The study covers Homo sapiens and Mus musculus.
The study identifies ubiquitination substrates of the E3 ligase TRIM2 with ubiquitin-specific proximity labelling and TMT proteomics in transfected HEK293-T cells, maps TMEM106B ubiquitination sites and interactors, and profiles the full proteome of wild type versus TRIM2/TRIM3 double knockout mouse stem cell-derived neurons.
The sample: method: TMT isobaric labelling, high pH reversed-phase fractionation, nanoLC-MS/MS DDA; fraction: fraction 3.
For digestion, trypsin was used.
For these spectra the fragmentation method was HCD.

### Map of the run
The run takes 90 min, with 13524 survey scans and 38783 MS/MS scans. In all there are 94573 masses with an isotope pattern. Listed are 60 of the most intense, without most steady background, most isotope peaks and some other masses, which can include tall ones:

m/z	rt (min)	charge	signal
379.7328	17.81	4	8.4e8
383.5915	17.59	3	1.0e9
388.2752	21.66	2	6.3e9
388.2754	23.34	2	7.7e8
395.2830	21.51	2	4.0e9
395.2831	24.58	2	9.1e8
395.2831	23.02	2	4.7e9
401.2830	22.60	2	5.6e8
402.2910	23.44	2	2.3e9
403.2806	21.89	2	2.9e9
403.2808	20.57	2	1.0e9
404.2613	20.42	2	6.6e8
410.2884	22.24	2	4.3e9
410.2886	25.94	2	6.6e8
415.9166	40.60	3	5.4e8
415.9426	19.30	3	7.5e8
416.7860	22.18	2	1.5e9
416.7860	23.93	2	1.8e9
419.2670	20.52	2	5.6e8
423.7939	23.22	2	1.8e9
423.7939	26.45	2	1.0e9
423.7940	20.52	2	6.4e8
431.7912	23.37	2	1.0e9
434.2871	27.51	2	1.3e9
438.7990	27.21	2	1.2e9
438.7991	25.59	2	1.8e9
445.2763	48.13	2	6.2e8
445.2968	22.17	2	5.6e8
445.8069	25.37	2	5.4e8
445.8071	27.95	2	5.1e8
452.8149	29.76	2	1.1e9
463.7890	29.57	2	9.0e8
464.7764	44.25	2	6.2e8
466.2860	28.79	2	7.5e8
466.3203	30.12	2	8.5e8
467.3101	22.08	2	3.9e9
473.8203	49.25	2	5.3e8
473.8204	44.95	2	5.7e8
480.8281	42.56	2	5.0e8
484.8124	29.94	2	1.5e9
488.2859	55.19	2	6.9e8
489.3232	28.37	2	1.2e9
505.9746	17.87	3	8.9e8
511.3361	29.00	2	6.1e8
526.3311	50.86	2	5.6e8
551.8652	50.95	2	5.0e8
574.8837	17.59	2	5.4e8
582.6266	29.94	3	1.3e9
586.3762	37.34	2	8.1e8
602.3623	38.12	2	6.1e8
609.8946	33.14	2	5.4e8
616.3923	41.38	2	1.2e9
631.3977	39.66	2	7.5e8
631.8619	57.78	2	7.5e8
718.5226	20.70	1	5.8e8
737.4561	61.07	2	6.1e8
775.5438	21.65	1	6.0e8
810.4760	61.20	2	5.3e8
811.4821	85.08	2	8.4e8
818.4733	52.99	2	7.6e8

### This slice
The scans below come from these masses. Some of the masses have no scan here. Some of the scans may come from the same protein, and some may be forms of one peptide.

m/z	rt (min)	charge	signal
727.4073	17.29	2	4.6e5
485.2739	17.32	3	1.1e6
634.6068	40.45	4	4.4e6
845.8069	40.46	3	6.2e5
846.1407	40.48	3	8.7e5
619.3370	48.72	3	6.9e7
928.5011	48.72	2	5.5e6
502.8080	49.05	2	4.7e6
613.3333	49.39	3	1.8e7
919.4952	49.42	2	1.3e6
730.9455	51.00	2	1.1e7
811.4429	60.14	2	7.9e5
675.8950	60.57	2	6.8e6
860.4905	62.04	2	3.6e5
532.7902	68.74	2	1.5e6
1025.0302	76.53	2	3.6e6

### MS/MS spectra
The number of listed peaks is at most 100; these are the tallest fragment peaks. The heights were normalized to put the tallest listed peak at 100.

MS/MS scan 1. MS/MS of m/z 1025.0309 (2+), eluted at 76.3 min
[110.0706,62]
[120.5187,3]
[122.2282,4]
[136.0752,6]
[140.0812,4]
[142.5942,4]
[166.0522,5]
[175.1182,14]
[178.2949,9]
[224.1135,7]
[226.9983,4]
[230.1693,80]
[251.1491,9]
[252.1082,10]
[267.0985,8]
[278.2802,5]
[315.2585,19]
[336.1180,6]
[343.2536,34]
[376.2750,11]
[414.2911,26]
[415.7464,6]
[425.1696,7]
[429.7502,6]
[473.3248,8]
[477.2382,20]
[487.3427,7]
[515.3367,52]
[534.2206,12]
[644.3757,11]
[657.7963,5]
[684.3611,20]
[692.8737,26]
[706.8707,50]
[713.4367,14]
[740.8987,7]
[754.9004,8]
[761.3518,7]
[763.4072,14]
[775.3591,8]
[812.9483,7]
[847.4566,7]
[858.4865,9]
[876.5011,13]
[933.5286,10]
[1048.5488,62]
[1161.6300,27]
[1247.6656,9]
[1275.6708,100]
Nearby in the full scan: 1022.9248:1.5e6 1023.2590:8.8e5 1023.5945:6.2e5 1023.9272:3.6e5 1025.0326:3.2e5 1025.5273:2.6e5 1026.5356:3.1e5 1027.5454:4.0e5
Peak assignments: 166.0522 (y1) | 267.0985 (y2) | 425.1696 (y4) | 343.2536 (b1) | 414.2911 (b2) | 515.3367 (b3) | 713.4367 (b5) | 876.5011 (b6) | 933.5286 (b7) | 1048.5488 (b8) | 1161.6300 (b9) | 1275.6708 (b10) | 706.8707 (b11++) | 763.4072 (b12++) | 812.9483 (b13++) | 858.4865 (b6-H2O) | 754.9004 (b12-NH3++) | 847.4566 (b14-H2O++) | 315.2585 (a1) | 487.3427 (a3) | 224.1135 (NH-CO internal) | 251.1491 (HL internal) | 252.1082 (NH internal) | 336.1180 (YGD internal) | 534.2206 (PTYGD internal) | 110.0706 (Imm-H) | 136.0752 (Imm-Y) | 230.1693 (whole tag)
Top hit: (tmt)-LATPTYGDLNHLVSATM(ox)
Est. probability: 99%

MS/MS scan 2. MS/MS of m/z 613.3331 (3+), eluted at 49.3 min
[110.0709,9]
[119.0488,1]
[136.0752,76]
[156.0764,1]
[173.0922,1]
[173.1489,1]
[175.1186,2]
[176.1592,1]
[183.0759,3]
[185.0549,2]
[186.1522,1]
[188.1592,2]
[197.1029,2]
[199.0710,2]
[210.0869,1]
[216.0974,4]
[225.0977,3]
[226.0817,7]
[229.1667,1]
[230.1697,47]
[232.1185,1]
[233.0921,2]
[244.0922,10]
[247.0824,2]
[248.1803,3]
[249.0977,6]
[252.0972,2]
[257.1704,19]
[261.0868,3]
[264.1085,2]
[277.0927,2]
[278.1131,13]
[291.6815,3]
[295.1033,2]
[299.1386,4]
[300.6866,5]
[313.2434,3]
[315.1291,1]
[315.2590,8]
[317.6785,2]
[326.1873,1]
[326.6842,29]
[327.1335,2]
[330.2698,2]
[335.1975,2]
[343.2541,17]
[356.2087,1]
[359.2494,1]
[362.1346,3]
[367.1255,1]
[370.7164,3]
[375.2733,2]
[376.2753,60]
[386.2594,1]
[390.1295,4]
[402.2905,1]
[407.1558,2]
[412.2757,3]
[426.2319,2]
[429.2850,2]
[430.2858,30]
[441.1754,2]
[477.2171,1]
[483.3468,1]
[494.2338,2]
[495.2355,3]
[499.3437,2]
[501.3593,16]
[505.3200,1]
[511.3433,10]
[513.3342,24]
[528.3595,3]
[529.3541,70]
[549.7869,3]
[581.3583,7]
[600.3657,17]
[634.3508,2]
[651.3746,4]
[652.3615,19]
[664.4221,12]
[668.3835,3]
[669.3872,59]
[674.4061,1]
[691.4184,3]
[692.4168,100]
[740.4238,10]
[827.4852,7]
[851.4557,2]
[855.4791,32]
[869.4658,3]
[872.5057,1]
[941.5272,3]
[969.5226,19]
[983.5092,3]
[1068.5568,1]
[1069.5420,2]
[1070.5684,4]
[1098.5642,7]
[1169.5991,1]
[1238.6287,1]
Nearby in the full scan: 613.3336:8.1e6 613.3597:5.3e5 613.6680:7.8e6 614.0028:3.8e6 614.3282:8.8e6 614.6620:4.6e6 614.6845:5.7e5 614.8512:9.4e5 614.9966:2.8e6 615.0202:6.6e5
Peak assignments: 376.2753 (y1) | 513.3342 (y2) | 257.1704 (y2++) | 600.3657 (y3) | 300.6866 (y3++) | 669.3872 (y4) | 335.1975 (y4++) | 740.4238 (y5) | 370.7164 (y5++) | 869.4658 (y6) | 983.5092 (y7) | 343.2541 (b1) | 430.2858 (b2) | 529.3541 (b3) | 692.4168 (b4) | 855.4791 (b5) | 969.5226 (b6) | 1098.5642 (b7) | 1169.5991 (b8) | 1238.6287 (b9) | 359.2494 (y1-NH3) | 291.6815 (y3-H2O++) | 651.3746 (y4-H2O) | 652.3615 (y4-NH3) | 326.6842 (y4-NH3++) | 851.4557 (y6-H2O) | 426.2319 (y6-H2O++) | 412.2757 (b2-H2O) | 511.3433 (b3-H2O) | 674.4061 (b4-H2O) | 315.2590 (a1) | 402.2905 (a2) | 501.3593 (a3) | 664.4221 (a4) | 827.4852 (a5) | 941.5272 (a6) | 1070.5684 (a7) | 197.1029 (SH-CO internal) | 216.0974 (NE-CO internal) | 225.0977 (SH internal) | 226.0817 (NE-H2O internal) | 244.0922 (NE internal) | 278.1131 (YN internal) | 299.1386 (YY-CO internal) | 315.1291 (NEA internal) | 327.1335 (YY internal) | 407.1558 (YNE internal) | 441.1754 (YYN internal) | 110.0709 (Imm-H) | 136.0752 (Imm-Y) | 230.1697 (whole tag)
Top hit: (tmt)-ISVYYNEAS(-h2o)SHK(tmt)
Est. probability: 90%

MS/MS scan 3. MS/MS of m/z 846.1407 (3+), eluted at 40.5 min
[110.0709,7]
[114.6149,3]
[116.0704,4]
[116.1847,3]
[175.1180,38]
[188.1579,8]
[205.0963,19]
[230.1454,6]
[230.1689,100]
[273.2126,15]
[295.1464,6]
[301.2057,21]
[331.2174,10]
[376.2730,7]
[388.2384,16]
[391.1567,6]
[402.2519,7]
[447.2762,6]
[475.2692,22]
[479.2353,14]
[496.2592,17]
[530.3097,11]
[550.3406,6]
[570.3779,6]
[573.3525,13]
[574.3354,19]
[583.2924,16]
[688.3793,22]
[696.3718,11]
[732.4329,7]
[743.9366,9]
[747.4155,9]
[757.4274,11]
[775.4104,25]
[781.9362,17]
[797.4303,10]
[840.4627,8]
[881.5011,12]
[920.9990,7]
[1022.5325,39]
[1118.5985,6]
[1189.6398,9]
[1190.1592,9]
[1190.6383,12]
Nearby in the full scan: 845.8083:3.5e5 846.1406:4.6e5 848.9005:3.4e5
Peak assignments: 175.1180 (y1) | 496.2592 (y4) | 583.2924 (y5) | 696.3718 (y6) | 797.4303 (y7) | 1022.5325 (y9) | 747.4155 (y11++) | 301.2057 (b1) | 388.2384 (b2) | 475.2692 (b3) | 574.3354 (b4) | 688.3793 (b5) | 775.4104 (b6) | 295.1464 (y2-NH3) | 479.2353 (y4-NH3) | 273.2126 (a1) | 447.2762 (a3) | 110.0709 (Imm-H) | 230.1689 (whole tag)
Top hit: (tmt)-ASSVNSPLGNK(tmt)PQTLSPSHR isolated at M+1
Est. probability: 99%

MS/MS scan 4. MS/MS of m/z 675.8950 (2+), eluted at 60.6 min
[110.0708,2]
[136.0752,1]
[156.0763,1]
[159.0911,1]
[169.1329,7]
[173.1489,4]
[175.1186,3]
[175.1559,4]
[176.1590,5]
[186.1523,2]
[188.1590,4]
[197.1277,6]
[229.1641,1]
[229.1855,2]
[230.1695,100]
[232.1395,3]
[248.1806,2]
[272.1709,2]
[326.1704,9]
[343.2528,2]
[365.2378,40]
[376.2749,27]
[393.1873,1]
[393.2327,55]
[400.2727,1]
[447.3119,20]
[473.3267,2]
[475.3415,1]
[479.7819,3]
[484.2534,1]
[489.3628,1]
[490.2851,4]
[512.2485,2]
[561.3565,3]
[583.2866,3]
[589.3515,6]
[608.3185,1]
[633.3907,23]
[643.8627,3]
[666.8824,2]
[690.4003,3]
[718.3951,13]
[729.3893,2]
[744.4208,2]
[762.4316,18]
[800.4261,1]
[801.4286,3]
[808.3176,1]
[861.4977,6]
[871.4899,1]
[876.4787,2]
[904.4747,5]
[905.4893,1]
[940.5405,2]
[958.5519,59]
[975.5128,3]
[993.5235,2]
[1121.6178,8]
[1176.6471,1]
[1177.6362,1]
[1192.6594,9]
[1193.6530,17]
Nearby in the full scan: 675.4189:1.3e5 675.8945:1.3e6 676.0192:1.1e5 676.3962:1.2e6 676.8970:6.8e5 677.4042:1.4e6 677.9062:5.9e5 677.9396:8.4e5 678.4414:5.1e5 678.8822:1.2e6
Peak assignments: 376.2749 (y1) | 447.3119 (y2) | 633.3907 (y3) | 762.4316 (y4) | 861.4977 (y5) | 958.5519 (y6) | 479.7819 (y6++) | 393.2327 (b1) | 490.2851 (b2) | 589.3515 (b3) | 718.3951 (b4) | 904.4747 (b5) | 975.5128 (b6) | 744.4208 (y4-H2O) | 940.5405 (y6-H2O) | 365.2378 (a1) | 561.3565 (a3) | 690.4003 (a4) | 876.4787 (a5) | 666.8824 (precursor-H2O++) | 169.1329 (PV-CO internal) | 197.1277 (PV internal) | 326.1704 (PVE internal) | 512.2485 (PVEW internal) | 583.2866 (PVEWA internal) | 136.0752 (Imm-Y) | 159.0911 (Imm-W) | 230.1695 (whole tag)
Top hit: (tmt)-YPVEWAK(tmt)
Est. probability: 99%

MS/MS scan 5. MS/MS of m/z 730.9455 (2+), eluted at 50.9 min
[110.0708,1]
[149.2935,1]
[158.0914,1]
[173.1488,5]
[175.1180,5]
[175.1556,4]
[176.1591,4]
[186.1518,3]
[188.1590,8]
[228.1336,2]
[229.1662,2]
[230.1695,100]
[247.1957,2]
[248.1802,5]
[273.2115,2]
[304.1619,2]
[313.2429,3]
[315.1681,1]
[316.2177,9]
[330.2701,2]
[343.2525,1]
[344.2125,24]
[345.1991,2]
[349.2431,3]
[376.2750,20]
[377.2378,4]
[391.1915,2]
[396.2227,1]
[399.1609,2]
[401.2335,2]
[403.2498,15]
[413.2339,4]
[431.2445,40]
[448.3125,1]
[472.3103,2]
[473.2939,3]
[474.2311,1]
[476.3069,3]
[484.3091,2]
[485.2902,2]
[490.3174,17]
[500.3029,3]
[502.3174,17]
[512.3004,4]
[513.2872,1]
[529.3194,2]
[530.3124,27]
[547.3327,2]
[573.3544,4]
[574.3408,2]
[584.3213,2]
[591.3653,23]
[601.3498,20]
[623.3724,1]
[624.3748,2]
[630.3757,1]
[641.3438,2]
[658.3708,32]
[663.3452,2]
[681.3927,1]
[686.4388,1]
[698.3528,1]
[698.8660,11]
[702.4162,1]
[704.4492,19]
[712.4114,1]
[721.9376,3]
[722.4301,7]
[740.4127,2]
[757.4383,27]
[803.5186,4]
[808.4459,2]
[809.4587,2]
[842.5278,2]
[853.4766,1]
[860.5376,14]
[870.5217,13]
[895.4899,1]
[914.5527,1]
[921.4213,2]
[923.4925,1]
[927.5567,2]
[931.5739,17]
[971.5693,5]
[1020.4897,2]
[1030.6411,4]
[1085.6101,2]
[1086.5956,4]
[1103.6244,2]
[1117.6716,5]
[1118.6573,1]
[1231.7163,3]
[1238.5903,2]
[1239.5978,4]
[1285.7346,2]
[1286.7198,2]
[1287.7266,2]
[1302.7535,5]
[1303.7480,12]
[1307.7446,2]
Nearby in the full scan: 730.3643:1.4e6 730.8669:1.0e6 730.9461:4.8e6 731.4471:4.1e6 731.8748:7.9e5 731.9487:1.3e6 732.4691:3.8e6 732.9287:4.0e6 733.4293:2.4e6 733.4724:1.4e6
Peak assignments: 376.2750 (y1) | 490.3174 (y2) | 591.3653 (y3) | 704.4492 (y4) | 803.5186 (y5) | 860.5376 (y6) | 931.5739 (y7) | 1030.6411 (y8) | 1117.6716 (y9) | 344.2125 (b1) | 431.2445 (b2) | 530.3124 (b3) | 601.3498 (b4) | 658.3708 (b5) | 757.4383 (b6) | 870.5217 (b7) | 971.5693 (b8) | 1085.6101 (b9) | 472.3103 (y2-H2O) | 473.2939 (y2-NH3) | 573.3544 (y3-H2O) | 574.3408 (y3-NH3) | 686.4388 (y4-H2O) | 842.5278 (y6-H2O) | 914.5527 (y7-NH3) | 413.2339 (b2-H2O) | 512.3004 (b3-H2O) | 513.2872 (b3-NH3) | 584.3213 (b4-NH3) | 641.3438 (b5-NH3) | 740.4127 (b6-NH3) | 316.2177 (a1) | 403.2498 (a2) | 502.3174 (a3) | 630.3757 (a5) | 721.9376 (precursor-H2O++) | 722.4301 (precursor-NH3++) | 228.1336 (VAG internal) | 315.1681 (SVAG internal) | 230.1695 (whole tag)
Top hit: (tmt)-NSVAGVLTNK(tmt)
Est. probability: 99%

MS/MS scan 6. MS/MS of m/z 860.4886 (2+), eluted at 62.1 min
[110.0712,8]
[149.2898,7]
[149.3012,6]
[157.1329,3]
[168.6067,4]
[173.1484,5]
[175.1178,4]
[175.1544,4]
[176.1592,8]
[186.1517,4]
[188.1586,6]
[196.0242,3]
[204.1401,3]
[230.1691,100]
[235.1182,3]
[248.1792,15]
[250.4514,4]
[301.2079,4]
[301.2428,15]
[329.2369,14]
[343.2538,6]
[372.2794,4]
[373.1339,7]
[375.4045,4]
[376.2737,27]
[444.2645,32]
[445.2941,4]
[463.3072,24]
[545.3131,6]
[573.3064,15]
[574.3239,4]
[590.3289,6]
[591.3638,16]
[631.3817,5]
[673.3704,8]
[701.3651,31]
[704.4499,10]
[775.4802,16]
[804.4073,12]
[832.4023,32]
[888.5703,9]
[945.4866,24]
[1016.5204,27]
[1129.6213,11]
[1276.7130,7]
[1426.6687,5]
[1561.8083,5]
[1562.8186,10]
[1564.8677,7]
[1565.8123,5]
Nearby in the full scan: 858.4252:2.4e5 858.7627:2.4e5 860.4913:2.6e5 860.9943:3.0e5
Peak assignments: 376.2737 (y1) | 463.3072 (y2) | 591.3638 (y3) | 704.4499 (y4) | 775.4802 (y5) | 888.5703 (y6) | 1276.7130 (y9) | 329.2369 (b1) | 444.2645 (b2) | 573.3064 (b3) | 701.3651 (b4) | 832.4023 (b5) | 945.4866 (b6) | 1016.5204 (b7) | 1129.6213 (b8) | 445.2941 (y2-H2O) | 301.2428 (a1) | 545.3131 (a3) | 673.3704 (a4) | 804.4073 (a5) | 373.1339 (DEQ internal) | 230.1691 (whole tag)
Top hit: (tmt)-VDEQMLAIQSK(tmt)
Est. probability: 99%

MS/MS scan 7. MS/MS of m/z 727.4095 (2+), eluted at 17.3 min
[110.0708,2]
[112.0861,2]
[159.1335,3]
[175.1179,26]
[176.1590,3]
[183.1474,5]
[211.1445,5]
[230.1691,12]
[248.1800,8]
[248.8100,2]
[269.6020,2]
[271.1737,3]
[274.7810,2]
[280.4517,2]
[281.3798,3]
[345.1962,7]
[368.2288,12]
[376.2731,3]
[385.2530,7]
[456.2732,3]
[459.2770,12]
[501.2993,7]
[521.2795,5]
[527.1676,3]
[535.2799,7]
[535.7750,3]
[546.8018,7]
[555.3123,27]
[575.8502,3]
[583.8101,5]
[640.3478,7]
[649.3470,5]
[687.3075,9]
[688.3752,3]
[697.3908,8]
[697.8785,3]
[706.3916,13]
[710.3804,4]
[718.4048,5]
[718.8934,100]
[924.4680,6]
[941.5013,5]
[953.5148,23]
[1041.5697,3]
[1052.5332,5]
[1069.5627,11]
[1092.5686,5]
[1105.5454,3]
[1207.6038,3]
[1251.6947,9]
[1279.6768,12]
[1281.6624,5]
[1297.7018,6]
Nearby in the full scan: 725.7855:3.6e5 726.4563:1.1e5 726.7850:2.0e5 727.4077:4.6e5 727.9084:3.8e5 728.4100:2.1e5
Peak assignments: 175.1179 (y1) | 385.2530 (y3) | 953.5148 (y8) | 555.3123 (y9++) | 345.1962 (b1) | 501.2993 (b2) | 941.5013 (b6) | 1069.5627 (b7) | 535.2799 (b7++) | 583.8101 (b8++) | 1279.6768 (b9) | 640.3478 (b9++) | 271.1737 (y2-NH3) | 368.2288 (y3-NH3) | 546.8018 (y9-NH3++) | 924.4680 (b6-NH3) | 1052.5332 (b7-NH3) | 1251.6947 (a9) | 718.4048 (precursor-H2O++) | 718.8934 (precursor-NH3++) | 183.1474 (PL-CO internal) | 211.1445 (PL internal) | 112.0861 (Imm-R-NH3) | 230.1691 (whole tag)
Top hit: (tmt)-DRPSQQQPLR
Est. probability: 95%

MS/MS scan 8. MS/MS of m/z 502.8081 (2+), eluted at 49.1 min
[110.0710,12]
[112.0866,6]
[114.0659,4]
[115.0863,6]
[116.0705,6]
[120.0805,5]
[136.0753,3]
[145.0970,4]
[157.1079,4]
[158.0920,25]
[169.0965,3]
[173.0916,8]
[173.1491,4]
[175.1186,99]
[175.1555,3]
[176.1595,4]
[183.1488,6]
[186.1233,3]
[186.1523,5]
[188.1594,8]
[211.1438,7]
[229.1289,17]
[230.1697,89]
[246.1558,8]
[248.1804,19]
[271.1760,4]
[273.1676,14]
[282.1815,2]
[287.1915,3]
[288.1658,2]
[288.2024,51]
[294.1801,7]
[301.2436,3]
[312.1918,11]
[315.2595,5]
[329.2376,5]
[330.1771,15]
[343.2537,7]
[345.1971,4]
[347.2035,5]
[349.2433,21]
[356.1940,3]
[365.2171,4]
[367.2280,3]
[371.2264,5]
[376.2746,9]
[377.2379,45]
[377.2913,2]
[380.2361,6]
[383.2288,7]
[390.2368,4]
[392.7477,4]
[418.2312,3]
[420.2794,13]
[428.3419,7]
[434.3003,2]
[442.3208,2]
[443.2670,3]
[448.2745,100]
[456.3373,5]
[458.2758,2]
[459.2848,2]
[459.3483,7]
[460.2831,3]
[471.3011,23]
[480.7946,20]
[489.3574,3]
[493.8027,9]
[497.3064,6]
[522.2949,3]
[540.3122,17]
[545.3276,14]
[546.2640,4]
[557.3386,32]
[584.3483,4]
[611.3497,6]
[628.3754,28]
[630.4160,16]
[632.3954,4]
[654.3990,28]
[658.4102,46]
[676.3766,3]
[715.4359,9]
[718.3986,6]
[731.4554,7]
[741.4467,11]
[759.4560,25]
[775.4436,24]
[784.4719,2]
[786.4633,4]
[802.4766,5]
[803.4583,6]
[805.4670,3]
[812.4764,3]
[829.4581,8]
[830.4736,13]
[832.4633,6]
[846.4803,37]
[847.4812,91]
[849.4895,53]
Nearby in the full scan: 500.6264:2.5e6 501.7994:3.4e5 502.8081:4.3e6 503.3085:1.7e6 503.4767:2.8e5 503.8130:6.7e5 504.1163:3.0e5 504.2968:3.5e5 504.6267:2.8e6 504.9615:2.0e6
Peak assignments: 175.1186 (y1) | 246.1558 (y2) | 347.2035 (y3) | 460.2831 (y4) | 557.3386 (y5) | 628.3754 (y6) | 377.2379 (b1) | 448.2745 (b2) | 545.3276 (b3) | 658.4102 (b4) | 759.4560 (b5) | 157.1079 (y1-H2O) | 158.0920 (y1-NH3) | 229.1289 (y2-NH3) | 330.1771 (y3-NH3) | 540.3122 (y5-NH3) | 611.3497 (y6-NH3) | 741.4467 (b5-H2O) | 349.2433 (a1) | 420.2794 (a2) | 630.4160 (a4) | 493.8027 (precursor-H2O++) | 145.0970 (TA-CO internal) | 169.0965 (AP internal) | 173.0916 (TA internal) | 183.1488 (PL-CO internal) | 211.1438 (PL internal) | 282.1815 (APL internal) | 294.1801 (PLT-H2O internal) | 312.1918 (PLT internal) | 383.2288 (APLT internal) | 112.0866 (Imm-R-NH3) | 120.0805 (Imm-F) | 230.1697 (whole tag)
Top hit: (tmt)-FAPLTAR
Est. probability: 99%

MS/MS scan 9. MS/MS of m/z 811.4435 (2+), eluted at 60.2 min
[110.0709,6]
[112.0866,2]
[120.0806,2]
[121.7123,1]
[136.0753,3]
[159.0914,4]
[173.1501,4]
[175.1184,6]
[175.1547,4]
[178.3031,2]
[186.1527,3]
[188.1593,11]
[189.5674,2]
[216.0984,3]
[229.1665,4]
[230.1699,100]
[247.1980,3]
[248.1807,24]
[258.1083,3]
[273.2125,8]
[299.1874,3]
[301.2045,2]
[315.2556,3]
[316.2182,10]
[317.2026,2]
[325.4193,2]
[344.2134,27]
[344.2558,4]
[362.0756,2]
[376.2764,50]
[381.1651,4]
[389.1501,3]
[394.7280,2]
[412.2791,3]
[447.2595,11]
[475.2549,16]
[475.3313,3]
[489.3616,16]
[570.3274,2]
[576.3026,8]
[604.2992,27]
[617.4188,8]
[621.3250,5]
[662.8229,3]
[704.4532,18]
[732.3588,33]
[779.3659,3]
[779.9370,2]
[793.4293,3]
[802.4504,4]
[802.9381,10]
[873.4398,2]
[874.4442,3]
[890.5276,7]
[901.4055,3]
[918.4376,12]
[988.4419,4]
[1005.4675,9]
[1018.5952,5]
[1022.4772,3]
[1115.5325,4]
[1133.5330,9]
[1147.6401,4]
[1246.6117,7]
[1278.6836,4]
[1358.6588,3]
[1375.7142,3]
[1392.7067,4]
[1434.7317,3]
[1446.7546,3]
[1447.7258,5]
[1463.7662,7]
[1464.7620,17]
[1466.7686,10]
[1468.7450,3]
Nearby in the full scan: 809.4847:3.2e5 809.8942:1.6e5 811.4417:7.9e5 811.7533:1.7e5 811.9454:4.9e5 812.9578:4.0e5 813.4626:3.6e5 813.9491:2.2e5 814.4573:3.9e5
Peak assignments: 376.2764 (y1) | 489.3616 (y2) | 617.4188 (y3) | 704.4532 (y4) | 890.5276 (y5) | 1018.5952 (y6) | 1147.6401 (y7) | 1278.6836 (y8) | 344.2134 (b1) | 475.2549 (b2) | 604.2992 (b3) | 732.3588 (b4) | 918.4376 (b5) | 1005.4675 (b6) | 1133.5330 (b7) | 1246.6117 (b8) | 901.4055 (b5-NH3) | 988.4419 (b6-NH3) | 1115.5325 (b7-H2O) | 316.2182 (a1) | 447.2595 (a2) | 576.3026 (a3) | 802.4504 (precursor-H2O++) | 802.9381 (precursor-NH3++) | 216.0984 (SQ internal) | 258.1083 (EQ internal) | 389.1501 (MEQ internal) | 159.0914 (Imm-W) | 230.1699 (whole tag)
Top hit: (tmt)-NMEQWSQLK(tmt)
Est. probability: 99%

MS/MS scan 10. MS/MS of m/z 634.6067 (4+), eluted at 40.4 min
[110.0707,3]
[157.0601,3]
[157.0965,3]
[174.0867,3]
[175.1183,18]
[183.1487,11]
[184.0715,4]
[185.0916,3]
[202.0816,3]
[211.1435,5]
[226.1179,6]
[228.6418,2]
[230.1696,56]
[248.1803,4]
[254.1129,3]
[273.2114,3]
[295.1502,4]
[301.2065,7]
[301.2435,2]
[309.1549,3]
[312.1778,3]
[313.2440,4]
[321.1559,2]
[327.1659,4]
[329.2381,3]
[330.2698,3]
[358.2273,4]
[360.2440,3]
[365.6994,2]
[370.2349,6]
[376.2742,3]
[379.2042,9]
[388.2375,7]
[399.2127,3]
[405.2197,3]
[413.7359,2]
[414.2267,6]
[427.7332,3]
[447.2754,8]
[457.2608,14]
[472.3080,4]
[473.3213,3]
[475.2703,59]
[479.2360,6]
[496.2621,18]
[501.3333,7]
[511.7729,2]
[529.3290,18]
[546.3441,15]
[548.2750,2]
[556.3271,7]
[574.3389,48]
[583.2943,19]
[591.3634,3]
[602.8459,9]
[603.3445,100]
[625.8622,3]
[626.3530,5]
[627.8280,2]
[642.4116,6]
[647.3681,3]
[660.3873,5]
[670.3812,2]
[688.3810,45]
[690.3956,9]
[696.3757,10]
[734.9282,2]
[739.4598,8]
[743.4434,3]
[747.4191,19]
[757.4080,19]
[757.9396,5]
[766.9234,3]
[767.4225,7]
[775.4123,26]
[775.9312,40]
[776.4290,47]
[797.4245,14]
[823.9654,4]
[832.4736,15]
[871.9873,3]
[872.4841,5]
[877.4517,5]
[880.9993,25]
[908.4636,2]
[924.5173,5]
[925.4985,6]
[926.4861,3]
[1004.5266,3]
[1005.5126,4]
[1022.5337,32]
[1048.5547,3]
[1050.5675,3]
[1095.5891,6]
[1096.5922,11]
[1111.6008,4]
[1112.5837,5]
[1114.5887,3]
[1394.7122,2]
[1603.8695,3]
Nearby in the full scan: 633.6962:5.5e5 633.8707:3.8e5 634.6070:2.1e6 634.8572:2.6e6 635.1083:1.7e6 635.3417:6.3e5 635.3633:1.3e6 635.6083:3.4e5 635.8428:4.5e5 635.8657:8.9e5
Peak assignments: 175.1183 (y1) | 312.1778 (y2) | 399.2127 (y3) | 496.2621 (y4) | 583.2943 (y5) | 696.3757 (y6) | 797.4245 (y7) | 1022.5337 (y9) | 511.7729 (y9++) | 690.3956 (y10++) | 747.4191 (y11++) | 775.9312 (y12++) | 832.4736 (y13++) | 880.9993 (y14++) | 924.5173 (y15++) | 301.2065 (b1) | 388.2375 (b2) | 475.2703 (b3) | 574.3389 (b4) | 688.3810 (b5) | 775.4123 (b6) | 295.1502 (y2-NH3) | 479.2360 (y4-NH3) | 908.4636 (y8-NH3) | 1004.5266 (y9-H2O) | 1005.5126 (y9-NH3) | 766.9234 (y12-H2O++) | 767.4225 (y12-NH3++) | 823.9654 (y13-NH3++) | 871.9873 (y14-H2O++) | 457.2608 (b3-H2O) | 556.3271 (b4-H2O) | 757.4080 (b6-H2O) | 273.2114 (a1) | 360.2440 (a2) | 447.2754 (a3) | 546.3441 (a4) | 660.3873 (a5) | 157.0965 (SP-CO internal) | 174.0867 (NS-CO internal) | 183.1487 (PL-CO internal) | 184.0715 (NS-H2O internal) | 185.0916 (SP internal) | 202.0816 (NS internal) | 211.1435 (PL internal) | 226.1179 (PQ internal) | 309.1549 (PQT-H2O internal) | 327.1659 (PQT internal) | 472.3080 (NK(tmt) internal) | 529.3290 (GNK(tmt) internal) | 642.4116 (LGNK(tmt) internal) | 739.4598 (PLGNK(tmt) internal) | 110.0707 (Imm-H) | 230.1696 (whole tag) | 776.4290 (y12++ isotope) | 872.4841 (y14-H2O++ isotope)
Top hit: (tmt)-ASSVNSPLGNK(tmt)PQTLSPSHR
Est. probability: 99%

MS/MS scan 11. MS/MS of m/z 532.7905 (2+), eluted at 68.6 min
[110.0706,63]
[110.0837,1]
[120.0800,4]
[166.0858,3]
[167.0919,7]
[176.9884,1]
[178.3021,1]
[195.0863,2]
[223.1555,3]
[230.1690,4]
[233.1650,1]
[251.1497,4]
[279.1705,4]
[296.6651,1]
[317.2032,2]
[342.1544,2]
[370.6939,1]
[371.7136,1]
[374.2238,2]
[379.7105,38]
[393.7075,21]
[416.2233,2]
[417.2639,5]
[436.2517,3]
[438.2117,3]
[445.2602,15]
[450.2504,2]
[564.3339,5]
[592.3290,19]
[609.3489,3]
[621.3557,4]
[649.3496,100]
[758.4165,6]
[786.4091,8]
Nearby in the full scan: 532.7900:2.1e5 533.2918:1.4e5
Peak assignments: 166.0858 (y1) | 279.1705 (y2) | 317.2032 (b1) | 374.2238 (b2) | 445.2602 (b3) | 592.3290 (b4) | 649.3496 (b5) | 786.4091 (b6) | 393.7075 (b6++) | 450.2504 (b7++) | 417.2639 (a3) | 564.3339 (a4) | 621.3557 (a5) | 758.4165 (a6) | 167.0919 (GH-CO internal) | 195.0863 (GH internal) | 223.1555 (HL-CO internal) | 251.1497 (HL internal) | 342.1544 (FGH internal) | 110.0706 (Imm-H) | 120.0800 (Imm-F) | 230.1690 (whole tag)
Top hit: (tmt)-SGAFGHLF
Est. probability: 99%

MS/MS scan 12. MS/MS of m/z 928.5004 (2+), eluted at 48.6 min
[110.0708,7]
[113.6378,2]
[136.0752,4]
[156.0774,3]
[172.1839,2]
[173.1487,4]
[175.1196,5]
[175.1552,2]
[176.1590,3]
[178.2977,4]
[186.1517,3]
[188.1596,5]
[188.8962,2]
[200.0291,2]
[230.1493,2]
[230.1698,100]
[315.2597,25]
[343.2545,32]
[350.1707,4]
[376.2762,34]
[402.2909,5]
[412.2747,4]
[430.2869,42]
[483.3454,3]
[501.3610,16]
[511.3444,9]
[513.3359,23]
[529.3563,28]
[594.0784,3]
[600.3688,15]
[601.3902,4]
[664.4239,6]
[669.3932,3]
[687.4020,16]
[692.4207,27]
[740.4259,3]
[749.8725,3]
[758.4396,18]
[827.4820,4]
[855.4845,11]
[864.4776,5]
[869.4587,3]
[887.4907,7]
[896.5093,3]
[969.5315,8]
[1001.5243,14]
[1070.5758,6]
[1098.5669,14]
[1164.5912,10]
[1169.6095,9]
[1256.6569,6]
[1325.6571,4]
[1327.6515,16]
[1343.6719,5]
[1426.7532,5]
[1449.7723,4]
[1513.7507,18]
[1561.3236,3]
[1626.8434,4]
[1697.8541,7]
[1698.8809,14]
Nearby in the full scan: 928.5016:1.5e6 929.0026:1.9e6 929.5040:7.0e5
Relative to scan 2, this peptide measures about 18.01 Da heavier. Recurring here: scan 2's b4, b5, b6, b7, b8, y1, y2 and y3. Moved by the same mass: scan 2's y4 to 687.4020, y5 to 758.4396, y6 to 887.4907, y7 to 1001.5243.
Peak assignments: 376.2762 (y1) | 513.3359 (y2) | 600.3688 (y3) | 687.4020 (y4) | 758.4396 (y5) | 887.4907 (y6) | 1001.5243 (y7) | 1164.5912 (y8) | 1327.6515 (y9) | 1513.7507 (y11) | 343.2545 (b1) | 430.2869 (b2) | 529.3563 (b3) | 692.4207 (b4) | 855.4845 (b5) | 969.5315 (b6) | 1098.5669 (b7) | 1169.6095 (b8) | 1343.6719 (b10) | 669.3932 (y4-H2O) | 740.4259 (y5-H2O) | 412.2747 (b2-H2O) | 511.3444 (b3-H2O) | 1325.6571 (b10-H2O) | 315.2597 (a1) | 402.2909 (a2) | 501.3610 (a3) | 664.4239 (a4) | 1070.5758 (a7) | 350.1707 (SVY internal) | 110.0708 (Imm-H) | 136.0752 (Imm-Y) | 230.1698 (whole tag)
Top hit: (tmt)-ISVYYNEASSHK(tmt)
Est. probability: 99%

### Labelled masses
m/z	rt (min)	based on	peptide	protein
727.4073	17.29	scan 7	(tmt)-DRPSQQQPLR	Csnk1g1
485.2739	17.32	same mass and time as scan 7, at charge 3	(tmt)-DRPSQQQPLR	Csnk1g1
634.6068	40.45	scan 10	(tmt)-ASSVNSPLGNK(tmt)PQTLSPSHR	Zc2hc1a
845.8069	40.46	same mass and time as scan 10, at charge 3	(tmt)-ASSVNSPLGNK(tmt)PQTLSPSHR	Zc2hc1a
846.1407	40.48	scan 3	(tmt)-ASSVNSPLGNK(tmt)PQTLSPSHR isolated at M+1	Zc2hc1a
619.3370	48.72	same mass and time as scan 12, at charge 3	(tmt)-ISVYYNEASSHK(tmt)	Tubb3
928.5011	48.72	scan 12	(tmt)-ISVYYNEASSHK(tmt)	Tubb3
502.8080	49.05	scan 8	(tmt)-FAPLTAR	Tubb3 (or a close relative)
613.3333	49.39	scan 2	(tmt)-ISVYYNEAS(-h2o)SHK(tmt)	Tubb3
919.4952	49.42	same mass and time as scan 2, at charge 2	(tmt)-ISVYYNEAS(-h2o)SHK(tmt)	Tubb3
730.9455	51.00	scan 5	(tmt)-NSVAGVLTNK(tmt)	Zc2hc1a
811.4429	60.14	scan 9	(tmt)-NMEQWSQLK(tmt)	Sub1
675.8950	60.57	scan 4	(tmt)-YPVEWAK(tmt)	Zc2hc1a
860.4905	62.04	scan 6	(tmt)-VDEQMLAIQSK(tmt)	Tubb3 (or a close relative)
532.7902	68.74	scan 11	(tmt)-SGAFGHLF	Tubb3
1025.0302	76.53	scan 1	(tmt)-LATPTYGDLNHLVSATM(ox)	Tubb3

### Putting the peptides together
- Scans 1, 2, 6, 8, 11 and 12: 5 peptides of Tubulin beta-3 chain (Tubb3, Q9ERD7). These scans cover residues 47-58, 78-85, 217-233, 270-276 and 326-336 of its 450 residues. 2 of the peptides could also come from a close relative.
- Scans 3, 4, 5 and 10: 3 peptides of Zinc finger C2HC domain-containing protein 1A (Zc2hc1a, Q8BJH1). These scans cover residues 207-226, 250-259 and 306-312 of its 324 residues.